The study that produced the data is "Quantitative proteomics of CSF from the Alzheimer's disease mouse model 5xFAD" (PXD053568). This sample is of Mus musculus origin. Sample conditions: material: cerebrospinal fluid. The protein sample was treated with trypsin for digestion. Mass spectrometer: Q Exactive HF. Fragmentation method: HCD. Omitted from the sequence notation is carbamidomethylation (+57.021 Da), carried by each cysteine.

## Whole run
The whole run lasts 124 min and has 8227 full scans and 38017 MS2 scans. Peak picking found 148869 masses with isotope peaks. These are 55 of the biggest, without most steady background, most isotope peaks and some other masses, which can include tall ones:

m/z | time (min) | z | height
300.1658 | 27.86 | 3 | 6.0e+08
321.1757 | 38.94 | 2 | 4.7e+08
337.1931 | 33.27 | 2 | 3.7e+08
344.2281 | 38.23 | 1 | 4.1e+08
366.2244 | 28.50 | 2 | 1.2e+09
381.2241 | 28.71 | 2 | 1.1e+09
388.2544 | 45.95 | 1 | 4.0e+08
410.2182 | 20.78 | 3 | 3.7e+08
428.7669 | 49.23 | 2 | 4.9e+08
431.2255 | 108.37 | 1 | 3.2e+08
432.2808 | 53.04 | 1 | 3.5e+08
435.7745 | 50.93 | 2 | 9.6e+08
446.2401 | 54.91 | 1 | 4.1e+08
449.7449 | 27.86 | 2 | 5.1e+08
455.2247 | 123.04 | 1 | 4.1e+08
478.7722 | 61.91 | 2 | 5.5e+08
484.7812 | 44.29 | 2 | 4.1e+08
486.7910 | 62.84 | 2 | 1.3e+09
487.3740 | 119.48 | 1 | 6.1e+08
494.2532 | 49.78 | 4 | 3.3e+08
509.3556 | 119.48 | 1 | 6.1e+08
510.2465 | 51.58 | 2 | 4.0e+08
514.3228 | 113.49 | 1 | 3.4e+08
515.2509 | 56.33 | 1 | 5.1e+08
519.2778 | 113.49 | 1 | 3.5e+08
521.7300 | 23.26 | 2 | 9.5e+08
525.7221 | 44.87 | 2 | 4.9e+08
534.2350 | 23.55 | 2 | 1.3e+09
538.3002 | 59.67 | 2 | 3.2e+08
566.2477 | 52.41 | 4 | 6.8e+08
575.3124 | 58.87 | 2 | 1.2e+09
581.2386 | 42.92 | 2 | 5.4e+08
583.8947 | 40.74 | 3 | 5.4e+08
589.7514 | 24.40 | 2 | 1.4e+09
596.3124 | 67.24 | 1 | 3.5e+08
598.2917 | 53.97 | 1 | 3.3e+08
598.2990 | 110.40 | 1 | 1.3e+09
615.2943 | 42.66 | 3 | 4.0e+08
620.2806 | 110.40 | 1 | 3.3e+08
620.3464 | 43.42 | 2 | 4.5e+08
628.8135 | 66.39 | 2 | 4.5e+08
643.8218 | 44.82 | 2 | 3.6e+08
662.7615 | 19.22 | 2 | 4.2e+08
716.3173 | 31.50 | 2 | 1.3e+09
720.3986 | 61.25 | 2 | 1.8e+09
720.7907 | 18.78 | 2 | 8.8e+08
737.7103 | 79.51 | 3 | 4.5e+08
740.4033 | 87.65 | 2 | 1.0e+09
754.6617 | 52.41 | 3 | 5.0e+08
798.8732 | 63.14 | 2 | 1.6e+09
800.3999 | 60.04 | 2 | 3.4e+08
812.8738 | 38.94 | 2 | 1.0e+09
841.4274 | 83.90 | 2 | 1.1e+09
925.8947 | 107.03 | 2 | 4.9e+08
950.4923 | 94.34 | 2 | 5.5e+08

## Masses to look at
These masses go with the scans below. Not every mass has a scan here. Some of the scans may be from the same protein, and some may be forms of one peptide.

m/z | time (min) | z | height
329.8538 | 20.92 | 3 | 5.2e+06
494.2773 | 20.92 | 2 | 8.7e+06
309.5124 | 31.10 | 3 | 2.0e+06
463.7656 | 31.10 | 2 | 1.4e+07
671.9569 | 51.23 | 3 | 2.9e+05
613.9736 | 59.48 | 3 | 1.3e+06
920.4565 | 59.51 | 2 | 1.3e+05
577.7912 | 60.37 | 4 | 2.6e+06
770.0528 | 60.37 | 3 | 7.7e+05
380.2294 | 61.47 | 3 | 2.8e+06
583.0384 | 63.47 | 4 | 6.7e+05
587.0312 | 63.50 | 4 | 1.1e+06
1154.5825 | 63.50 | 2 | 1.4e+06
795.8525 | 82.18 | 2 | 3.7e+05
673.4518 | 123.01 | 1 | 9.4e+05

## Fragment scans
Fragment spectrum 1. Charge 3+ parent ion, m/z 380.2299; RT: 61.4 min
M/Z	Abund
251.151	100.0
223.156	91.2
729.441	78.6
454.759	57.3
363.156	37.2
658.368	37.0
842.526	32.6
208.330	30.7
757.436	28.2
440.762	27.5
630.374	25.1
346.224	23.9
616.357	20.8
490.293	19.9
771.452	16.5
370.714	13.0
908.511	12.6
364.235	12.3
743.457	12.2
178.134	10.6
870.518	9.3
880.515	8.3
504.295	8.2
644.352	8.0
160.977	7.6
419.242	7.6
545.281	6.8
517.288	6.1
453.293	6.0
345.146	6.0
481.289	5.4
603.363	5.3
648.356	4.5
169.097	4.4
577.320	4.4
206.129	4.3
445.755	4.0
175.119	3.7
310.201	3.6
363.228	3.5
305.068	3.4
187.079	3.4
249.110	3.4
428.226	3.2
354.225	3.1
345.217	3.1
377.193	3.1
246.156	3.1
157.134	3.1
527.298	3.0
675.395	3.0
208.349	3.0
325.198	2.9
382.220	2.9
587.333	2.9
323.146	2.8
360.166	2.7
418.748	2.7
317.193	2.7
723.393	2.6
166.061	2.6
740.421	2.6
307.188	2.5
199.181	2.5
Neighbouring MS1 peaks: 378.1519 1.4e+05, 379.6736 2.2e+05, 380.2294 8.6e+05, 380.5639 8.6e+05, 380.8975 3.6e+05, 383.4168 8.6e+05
Suggested sequence: HLLYGRPAVL
ID confidence: 0.99
From: Autotaxin (Enpp2, Q9R1E6)
Marked peaks: 223.156: a2, 251.151: b2, 325.198: internal RPA, 346.224: b3-H2O, 364.235: b3, 370.714: b6++, 377.193: internal YGR, 382.220: internal GRPA, 419.242: b7++, 445.755: b8-H2O++, 454.759: b8++, 504.295: b9++, 527.298: b4, 723.393: b6-NH3, 740.421: b6, 880.515: a8, 908.511: b8

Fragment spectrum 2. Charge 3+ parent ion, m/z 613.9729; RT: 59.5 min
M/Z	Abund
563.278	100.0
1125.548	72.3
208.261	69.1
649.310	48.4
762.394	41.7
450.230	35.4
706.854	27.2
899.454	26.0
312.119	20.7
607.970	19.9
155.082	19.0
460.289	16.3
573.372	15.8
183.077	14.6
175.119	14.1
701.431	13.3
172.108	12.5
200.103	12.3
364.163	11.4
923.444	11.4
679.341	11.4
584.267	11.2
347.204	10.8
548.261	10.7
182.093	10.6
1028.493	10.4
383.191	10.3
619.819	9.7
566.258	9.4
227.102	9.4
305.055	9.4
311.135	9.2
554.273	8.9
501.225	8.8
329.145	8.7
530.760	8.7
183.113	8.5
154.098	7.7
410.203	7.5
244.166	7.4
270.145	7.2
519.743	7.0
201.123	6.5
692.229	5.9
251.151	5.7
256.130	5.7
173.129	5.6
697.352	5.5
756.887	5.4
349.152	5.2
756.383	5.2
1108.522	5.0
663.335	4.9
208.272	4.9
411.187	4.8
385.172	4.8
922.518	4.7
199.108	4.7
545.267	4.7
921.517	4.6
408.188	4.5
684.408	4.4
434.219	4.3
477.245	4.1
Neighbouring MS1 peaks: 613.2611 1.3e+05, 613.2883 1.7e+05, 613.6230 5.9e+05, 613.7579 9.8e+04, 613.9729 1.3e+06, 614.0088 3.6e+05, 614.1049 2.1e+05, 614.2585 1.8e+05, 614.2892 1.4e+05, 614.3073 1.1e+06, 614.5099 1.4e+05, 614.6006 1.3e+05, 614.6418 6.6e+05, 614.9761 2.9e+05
Suggested sequence: QAEVSSIPEHLTNCVR
ID confidence: 0.99
From: Autotaxin (Enpp2, Q9R1E6)
Marked peaks: 172.108: a2, 173.129: internal SI-CO, 175.119: y1, 182.093: b2-H2O, 183.077: b2-NH3, 183.113: internal SI-H2O, 199.108: internal PE-CO, 200.103: b2, 201.123: internal SI, 227.102: internal PE, 251.151: internal HL, 311.135: b3-H2O, 312.119: b3-NH3, 329.145: b3, 364.163: internal PEH, 410.203: b4-H2O, 411.187: b4-NH3, 434.219: y3, 450.230: y7++, 477.245: internal IPEH, 530.760: b10-H2O++, 548.261: y4, 554.273: y9-H2O++, 563.278: y9++, 584.267: b6-H2O, 607.970: precursor-H2O+++, 619.819: y10++, 649.310: y5, 663.335: y11++, 697.352: b7-H2O, 706.854: y12++, 756.383: y13++, 756.887: y13++ isotope, 762.394: y6, 899.454: y7, 923.444: b9-H2O, 1028.493: y8, 1108.522: y9-NH3, 1125.548: y9

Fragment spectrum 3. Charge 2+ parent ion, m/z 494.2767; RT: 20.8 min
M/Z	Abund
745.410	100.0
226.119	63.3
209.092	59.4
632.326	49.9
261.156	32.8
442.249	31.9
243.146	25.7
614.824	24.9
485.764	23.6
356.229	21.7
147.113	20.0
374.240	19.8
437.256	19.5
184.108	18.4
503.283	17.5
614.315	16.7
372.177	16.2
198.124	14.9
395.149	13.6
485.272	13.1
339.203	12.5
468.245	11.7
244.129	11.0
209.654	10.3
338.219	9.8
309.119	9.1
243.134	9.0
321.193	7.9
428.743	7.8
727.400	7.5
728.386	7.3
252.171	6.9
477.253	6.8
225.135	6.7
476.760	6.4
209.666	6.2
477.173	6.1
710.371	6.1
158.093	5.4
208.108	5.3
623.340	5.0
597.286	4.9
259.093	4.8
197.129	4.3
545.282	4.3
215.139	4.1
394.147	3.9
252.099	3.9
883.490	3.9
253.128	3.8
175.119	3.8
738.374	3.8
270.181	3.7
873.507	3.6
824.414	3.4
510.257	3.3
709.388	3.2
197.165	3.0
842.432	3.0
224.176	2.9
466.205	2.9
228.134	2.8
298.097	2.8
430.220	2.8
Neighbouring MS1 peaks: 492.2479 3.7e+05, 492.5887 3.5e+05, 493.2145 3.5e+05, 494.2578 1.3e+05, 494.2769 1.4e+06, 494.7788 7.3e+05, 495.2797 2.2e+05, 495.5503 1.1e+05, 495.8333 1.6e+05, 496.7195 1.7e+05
Suggested sequence: NKLEELNK
ID confidence: 0.99
From: Autotaxin (Enpp2, Q9R1E6)
Marked peaks: 147.113: y1, 215.139: internal LE-CO, 225.135: b2-H2O, 226.119: b2-NH3, 228.134: internal LN, 243.134: internal LE, 243.146: b2, 244.129: y2-NH3, 259.093: internal EE, 261.156: y2, 338.219: b3-H2O, 339.203: b3-NH3, 356.229: b3, 372.177: internal LEE, 374.240: y3, 428.743: y7-NH3++, 437.256: y7++, 468.245: b4-NH3, 485.272: b4, 485.764: precursor-NH3++, 503.283: y4, 597.286: b5-NH3, 614.315: b5, 632.326: y5, 709.388: b6-H2O, 710.371: b6-NH3, 727.400: b6, 728.386: y6-NH3, 745.410: y6, 824.414: b7-NH3, 873.507: y7

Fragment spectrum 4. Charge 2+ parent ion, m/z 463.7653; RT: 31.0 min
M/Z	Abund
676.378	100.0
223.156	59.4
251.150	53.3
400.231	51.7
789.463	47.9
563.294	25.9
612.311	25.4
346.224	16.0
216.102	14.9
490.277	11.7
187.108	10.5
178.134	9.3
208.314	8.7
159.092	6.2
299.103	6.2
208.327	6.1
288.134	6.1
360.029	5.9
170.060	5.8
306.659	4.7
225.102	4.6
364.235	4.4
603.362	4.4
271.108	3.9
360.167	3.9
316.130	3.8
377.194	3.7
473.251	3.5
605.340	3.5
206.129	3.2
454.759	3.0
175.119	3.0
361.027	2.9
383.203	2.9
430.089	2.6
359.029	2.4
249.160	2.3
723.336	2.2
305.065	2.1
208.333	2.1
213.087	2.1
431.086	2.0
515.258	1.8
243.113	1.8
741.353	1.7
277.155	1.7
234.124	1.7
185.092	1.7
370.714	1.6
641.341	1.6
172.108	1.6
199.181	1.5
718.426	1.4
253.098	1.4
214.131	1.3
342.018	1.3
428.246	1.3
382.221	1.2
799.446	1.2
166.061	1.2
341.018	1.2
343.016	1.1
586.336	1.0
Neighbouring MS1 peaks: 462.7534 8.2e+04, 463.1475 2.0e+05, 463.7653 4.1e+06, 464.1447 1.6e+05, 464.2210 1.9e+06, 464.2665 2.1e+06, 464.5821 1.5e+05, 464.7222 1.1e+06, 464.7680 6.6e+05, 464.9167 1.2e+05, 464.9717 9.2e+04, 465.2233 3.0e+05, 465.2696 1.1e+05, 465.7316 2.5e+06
Relative to scan 1, the neutral mass is about 212.15 Da lighter. Recurring here: scan 1's b2, b3 and b6++.
Suggested sequence: HLLYGRPA
ID confidence: 0.99
From: Autotaxin (Enpp2, Q9R1E6)
Marked peaks: 187.108: y2, 214.131: internal GR, 223.156: a2, 249.160: internal LY-CO, 251.150: b2, 277.155: internal LY, 346.224: b3-H2O, 364.235: b3, 370.714: b6++, 377.194: internal YGR, 382.221: y4-H2O, 383.203: y4-NH3, 400.231: y4, 454.759: precursor-H2O++, 490.277: internal LYGR, 563.294: y5, 676.378: y6, 789.463: y7

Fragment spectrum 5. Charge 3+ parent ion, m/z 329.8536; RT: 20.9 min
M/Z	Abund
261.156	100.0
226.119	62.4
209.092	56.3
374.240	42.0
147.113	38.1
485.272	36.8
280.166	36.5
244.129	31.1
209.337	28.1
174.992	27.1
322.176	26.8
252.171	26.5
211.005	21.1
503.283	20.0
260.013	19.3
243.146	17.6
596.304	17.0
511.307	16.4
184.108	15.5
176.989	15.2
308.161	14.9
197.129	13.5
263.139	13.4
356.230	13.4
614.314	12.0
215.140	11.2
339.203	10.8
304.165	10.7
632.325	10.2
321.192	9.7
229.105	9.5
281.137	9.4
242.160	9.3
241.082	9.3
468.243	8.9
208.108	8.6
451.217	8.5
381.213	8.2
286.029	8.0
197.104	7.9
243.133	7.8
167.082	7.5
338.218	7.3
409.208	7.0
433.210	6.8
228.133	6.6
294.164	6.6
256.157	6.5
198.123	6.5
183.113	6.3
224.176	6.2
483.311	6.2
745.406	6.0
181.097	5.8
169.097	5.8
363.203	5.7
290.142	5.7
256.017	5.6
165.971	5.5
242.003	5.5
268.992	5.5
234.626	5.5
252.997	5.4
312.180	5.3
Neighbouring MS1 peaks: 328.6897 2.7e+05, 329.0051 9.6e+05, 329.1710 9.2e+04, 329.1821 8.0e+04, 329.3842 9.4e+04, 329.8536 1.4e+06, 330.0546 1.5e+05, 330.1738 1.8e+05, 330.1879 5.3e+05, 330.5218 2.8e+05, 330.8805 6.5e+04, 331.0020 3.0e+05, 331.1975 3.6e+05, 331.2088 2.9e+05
The same neutral mass as scan 3, at another charge and at about the same time. The peaks in common include scan 3's b4, b5, y1, y2, y3, y4, y5 and y6.
Suggested sequence: NKLEELNK
ID confidence: 0.99
From: Autotaxin (Enpp2, Q9R1E6)
Marked peaks: 147.113: y1, 215.140: internal LE-CO, 226.119: b2-NH3, 228.133: internal LN, 234.626: b4-NH3++, 243.133: internal LE, 243.146: b2, 244.129: y2-NH3, 261.156: y2, 338.218: b3-H2O, 339.203: b3-NH3, 356.230: b3, 374.240: y3, 468.243: b4-NH3, 485.272: b4, 503.283: y4, 596.304: b5-H2O, 614.314: b5, 632.325: y5, 745.406: y6

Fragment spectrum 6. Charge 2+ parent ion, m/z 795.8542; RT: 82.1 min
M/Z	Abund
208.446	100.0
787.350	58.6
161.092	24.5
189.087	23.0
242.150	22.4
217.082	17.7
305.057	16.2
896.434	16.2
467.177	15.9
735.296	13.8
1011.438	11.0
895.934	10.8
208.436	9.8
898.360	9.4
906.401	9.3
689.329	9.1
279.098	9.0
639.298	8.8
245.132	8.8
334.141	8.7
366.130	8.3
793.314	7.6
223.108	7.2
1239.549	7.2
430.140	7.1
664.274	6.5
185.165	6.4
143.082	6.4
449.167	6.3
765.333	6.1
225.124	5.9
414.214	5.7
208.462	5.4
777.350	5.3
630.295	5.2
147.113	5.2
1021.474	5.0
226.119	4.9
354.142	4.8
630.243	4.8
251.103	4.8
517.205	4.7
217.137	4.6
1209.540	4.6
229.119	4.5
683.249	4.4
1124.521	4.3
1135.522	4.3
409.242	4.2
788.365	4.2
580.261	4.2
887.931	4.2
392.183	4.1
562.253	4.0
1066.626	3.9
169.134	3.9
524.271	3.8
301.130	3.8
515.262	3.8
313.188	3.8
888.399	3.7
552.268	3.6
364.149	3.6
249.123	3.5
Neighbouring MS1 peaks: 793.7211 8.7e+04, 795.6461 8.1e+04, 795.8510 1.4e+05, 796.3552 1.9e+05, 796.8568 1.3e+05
Suggested sequence: TSYDILYHTDFES
ID confidence: 0.99
From: Autotaxin (Enpp2, Q9R1E6)
Marked peaks: 161.092: a2, 189.087: b2, 217.082: y2-H2O, 334.141: b3-H2O, 354.142: internal HTD, 364.149: y3-H2O, 366.130: internal SYD, 392.183: internal YDI, 414.214: internal LYH, 449.167: b4-H2O, 467.177: b4, 515.262: internal LYHT, 517.205: internal YHTD, 552.268: a5, 562.253: b5-H2O, 580.261: b5, 735.296: y6, 898.360: y7, 1011.438: y8, 1124.521: y9, 1209.540: b10, 1239.549: y10

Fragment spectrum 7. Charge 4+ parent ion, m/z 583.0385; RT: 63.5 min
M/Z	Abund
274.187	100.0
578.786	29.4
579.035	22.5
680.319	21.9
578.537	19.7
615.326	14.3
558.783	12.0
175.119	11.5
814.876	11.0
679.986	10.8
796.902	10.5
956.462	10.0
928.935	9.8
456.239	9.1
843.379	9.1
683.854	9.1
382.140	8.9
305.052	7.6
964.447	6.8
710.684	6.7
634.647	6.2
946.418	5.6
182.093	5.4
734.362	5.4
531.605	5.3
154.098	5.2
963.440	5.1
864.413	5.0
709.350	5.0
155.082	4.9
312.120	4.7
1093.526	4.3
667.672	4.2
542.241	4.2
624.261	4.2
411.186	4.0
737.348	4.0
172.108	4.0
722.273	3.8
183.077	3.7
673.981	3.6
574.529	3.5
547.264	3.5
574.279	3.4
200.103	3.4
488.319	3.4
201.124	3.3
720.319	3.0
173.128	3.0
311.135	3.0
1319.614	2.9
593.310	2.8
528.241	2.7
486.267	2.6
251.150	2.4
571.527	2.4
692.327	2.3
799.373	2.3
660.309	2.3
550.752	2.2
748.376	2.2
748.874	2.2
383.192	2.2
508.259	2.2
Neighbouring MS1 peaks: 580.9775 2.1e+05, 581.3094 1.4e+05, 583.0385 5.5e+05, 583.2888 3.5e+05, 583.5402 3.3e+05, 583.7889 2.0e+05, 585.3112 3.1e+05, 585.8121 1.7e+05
Suggested sequence: no reliable match

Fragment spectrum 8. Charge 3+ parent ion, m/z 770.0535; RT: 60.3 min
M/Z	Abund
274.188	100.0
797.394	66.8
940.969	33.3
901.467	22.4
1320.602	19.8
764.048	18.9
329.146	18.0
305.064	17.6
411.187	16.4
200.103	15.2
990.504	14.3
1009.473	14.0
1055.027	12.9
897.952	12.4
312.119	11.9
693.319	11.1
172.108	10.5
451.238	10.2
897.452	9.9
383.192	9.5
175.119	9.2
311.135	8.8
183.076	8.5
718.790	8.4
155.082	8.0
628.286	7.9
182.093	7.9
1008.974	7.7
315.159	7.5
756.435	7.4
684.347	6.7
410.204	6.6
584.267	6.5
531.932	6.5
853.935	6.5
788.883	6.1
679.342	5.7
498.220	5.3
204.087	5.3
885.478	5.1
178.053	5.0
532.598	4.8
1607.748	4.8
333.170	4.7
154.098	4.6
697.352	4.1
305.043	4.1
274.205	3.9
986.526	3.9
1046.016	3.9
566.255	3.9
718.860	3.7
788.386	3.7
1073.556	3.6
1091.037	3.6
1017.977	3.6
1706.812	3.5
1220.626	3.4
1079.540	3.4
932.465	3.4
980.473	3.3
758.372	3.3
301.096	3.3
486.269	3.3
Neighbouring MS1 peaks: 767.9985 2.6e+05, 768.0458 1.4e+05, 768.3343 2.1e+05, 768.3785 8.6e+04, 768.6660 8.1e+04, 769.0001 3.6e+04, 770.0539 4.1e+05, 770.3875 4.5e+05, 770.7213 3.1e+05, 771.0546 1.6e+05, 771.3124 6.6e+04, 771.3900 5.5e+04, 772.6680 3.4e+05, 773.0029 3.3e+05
Against scan 2, this peptide measures about 468.24 Da heavier. The peaks in common include that scan's b2, b3 and y1. Shifted by that mass, divided by the ion's charge: scan 2's y7++ to 684.347 (y11++ here), y9++ to 797.394 (y13++ here), y10++ to 853.935 (y14++ here), y11++ to 897.452 (y15++ here), y12++ to 940.969 (y16++ here).
Suggested sequence: QAEVSSIPEHLTN[Deamidated]CVRPDVR
ID confidence: 0.98
From: Autotaxin (Enpp2, Q9R1E6)
Marked peaks: 172.108: a2, 175.119: y1, 182.093: b2-H2O, 183.076: b2-NH3, 200.103: b2, 274.188: y2, 311.135: b3-H2O, 312.119: b3-NH3, 329.146: b3, 410.204: b4-H2O, 411.187: b4-NH3, 451.238: y7++, 486.269: y4, 498.220: b5-NH3, 584.267: b6-H2O, 684.347: y11++, 693.319: internal PEHLTN[Deamidated], 697.352: b7-H2O, 764.048: precursor-H2O+++, 788.386: y13-H2O++, 788.883: y13-NH3++, 797.394: y13++, 853.935: y14++, 897.452: y15++, 897.952: y15++ isotope, 901.467: y7, 940.969: y16++, 990.504: y17++, 1008.974: b18-H2O++, 1009.473: b18-NH3++, 1017.977: b18++, 1046.016: y18-H2O++, 1055.027: y18++

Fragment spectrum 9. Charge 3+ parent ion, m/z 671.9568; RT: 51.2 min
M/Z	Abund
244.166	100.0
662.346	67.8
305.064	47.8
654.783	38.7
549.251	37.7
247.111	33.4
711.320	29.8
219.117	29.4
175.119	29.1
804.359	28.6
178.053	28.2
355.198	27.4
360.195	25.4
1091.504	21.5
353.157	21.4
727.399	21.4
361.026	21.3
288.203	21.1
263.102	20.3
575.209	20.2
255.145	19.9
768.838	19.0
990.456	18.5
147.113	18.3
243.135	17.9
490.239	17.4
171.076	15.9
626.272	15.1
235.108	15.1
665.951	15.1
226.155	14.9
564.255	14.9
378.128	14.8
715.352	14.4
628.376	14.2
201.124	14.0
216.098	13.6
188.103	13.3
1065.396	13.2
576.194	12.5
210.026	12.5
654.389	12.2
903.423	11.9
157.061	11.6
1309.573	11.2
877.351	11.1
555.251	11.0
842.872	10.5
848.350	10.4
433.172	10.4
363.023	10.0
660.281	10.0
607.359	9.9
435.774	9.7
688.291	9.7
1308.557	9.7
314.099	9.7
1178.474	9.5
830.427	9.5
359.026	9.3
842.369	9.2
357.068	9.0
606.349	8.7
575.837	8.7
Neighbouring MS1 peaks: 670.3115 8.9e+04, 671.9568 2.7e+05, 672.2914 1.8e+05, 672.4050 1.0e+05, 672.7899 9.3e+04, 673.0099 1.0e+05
Suggested sequence: QSDFDLGCTCDDKVEPK
ID confidence: 0.99
From: Autotaxin (Enpp2, Q9R1E6)
Marked peaks: 147.113: y1, 188.103: a2, 216.098: b2, 226.155: y2-H2O, 244.166: y2, 314.099: b3-NH3, 355.198: y3-H2O, 378.128: internal DFD, 575.209: b5-H2O, 576.194: b5-NH3, 626.272: y10++, 654.783: y11++, 665.951: precursor-H2O+++, 688.291: b6-H2O, 711.320: y12++, 768.838: y13++, 830.427: y7, 842.369: y14++, 842.872: y14++ isotope, 990.456: y8, 1091.504: y9, 1308.557: y11

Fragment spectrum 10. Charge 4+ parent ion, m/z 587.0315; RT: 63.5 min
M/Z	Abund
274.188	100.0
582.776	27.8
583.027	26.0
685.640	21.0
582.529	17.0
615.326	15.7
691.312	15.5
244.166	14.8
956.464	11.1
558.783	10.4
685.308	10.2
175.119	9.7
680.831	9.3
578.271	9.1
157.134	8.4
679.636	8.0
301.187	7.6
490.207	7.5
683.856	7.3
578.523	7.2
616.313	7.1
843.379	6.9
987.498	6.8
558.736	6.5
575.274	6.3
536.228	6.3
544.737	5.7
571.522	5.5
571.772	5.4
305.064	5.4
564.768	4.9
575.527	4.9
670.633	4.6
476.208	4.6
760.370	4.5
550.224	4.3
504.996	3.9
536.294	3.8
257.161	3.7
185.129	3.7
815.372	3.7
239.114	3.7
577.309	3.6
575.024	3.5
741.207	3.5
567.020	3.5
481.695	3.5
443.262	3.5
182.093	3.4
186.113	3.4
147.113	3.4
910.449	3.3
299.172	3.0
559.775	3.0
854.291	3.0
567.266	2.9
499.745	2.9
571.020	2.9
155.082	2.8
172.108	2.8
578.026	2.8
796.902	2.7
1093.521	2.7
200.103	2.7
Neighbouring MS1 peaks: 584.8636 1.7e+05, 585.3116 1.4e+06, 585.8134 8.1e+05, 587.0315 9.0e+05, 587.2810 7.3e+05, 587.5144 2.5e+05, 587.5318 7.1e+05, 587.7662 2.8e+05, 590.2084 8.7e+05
Suggested sequence: QAEVSSIPEHLTNCVRPDVR + a calcium ion in place of two protons (+37.947 Da) (site open)
ID confidence: 0.40
From: Autotaxin (Enpp2, Q9R1E6), if the peptide is right
Marked peaks: 172.108: a2, 175.119: y1, 182.093: b2-H2O, 200.103: b2, 257.161: y2-NH3, 274.188: y2, 499.745: y8-NH3++, 550.224: b10-NH3++, 558.736: b10++, 558.783: y9++, 582.529: precursor-H2O++++, 582.776: precursor-NH3++++, 583.027: precursor-NH3++++ isotope, 615.326: y10++, 683.856: y11++, 691.312: b18+++, 796.902: y13++

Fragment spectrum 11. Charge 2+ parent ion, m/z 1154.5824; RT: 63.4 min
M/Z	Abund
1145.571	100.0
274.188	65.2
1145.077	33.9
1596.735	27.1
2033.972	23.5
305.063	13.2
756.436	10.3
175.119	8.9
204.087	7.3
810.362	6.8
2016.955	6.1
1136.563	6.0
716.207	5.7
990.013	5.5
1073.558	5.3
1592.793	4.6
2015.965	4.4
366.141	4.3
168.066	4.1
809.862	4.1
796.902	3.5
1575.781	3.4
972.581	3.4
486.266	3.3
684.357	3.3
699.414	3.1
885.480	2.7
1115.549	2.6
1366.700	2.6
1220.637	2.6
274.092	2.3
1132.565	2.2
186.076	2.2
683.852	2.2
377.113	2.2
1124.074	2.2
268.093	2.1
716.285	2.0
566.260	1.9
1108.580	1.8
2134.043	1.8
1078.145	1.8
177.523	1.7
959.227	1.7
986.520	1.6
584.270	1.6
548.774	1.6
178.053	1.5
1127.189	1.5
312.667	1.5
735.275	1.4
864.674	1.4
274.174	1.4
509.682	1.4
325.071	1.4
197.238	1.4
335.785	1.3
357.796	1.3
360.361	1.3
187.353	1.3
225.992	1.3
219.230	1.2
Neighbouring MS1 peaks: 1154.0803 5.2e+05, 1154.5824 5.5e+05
Suggested sequence: QAEVSSIPEHLTNCVRPDVR selected as M+1
ID confidence: 0.90
From: Autotaxin (Enpp2, Q9R1E6)
Marked peaks: 175.119: y1, 274.188: y2, 486.266: y4, 584.270: b6-H2O, 683.852: y11++, 684.357: y11++ isotope, 796.902: y13++, 990.013: y17++, 1145.077: precursor-H2O++, 1145.571: precursor-NH3++, 1366.700: y11, 1575.781: y13-NH3, 1592.793: y13, 2015.965: b18-H2O, 2016.955: b18-NH3, 2033.972: b18

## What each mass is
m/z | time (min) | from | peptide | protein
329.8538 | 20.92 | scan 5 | NKLEELNK | Enpp2
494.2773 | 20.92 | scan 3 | NKLEELNK | Enpp2
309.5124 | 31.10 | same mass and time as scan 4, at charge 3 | HLLYGRPA | Enpp2
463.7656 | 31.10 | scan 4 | HLLYGRPA | Enpp2
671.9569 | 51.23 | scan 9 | QSDFDLGCTCDDKVEPK | Enpp2
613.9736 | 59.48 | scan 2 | QAEVSSIPEHLTNCVR | Enpp2
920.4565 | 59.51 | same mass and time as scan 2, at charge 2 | QAEVSSIPEHLTNCVR | Enpp2
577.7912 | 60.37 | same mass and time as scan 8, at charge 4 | QAEVSSIPEHLTN[Deamidated]CVRPDVR | Enpp2
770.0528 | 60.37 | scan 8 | QAEVSSIPEHLTN[Deamidated]CVRPDVR | Enpp2
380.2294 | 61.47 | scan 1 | HLLYGRPAVL | Enpp2
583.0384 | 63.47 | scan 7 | unknown | -
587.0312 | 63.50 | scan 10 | QAEVSSIPEHLTNCVRPDVR + a calcium ion in place of two protons (+37.947 Da) (site open) (only a guess) | Enpp2, if the peptide is right
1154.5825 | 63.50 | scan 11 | QAEVSSIPEHLTNCVRPDVR selected as M+1 | Enpp2
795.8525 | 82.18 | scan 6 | TSYDILYHTDFES | Enpp2
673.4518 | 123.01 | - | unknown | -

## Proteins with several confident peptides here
- Scans 1, 2, 3, 4, 5, 6, 8, 9 and 11: 7 peptides of Autotaxin (Enpp2, Q9R1E6). These scans cover residues 559-583, 595-604, 607-619 and 638-657 of its 862 residues. Scan 10 may belong here too.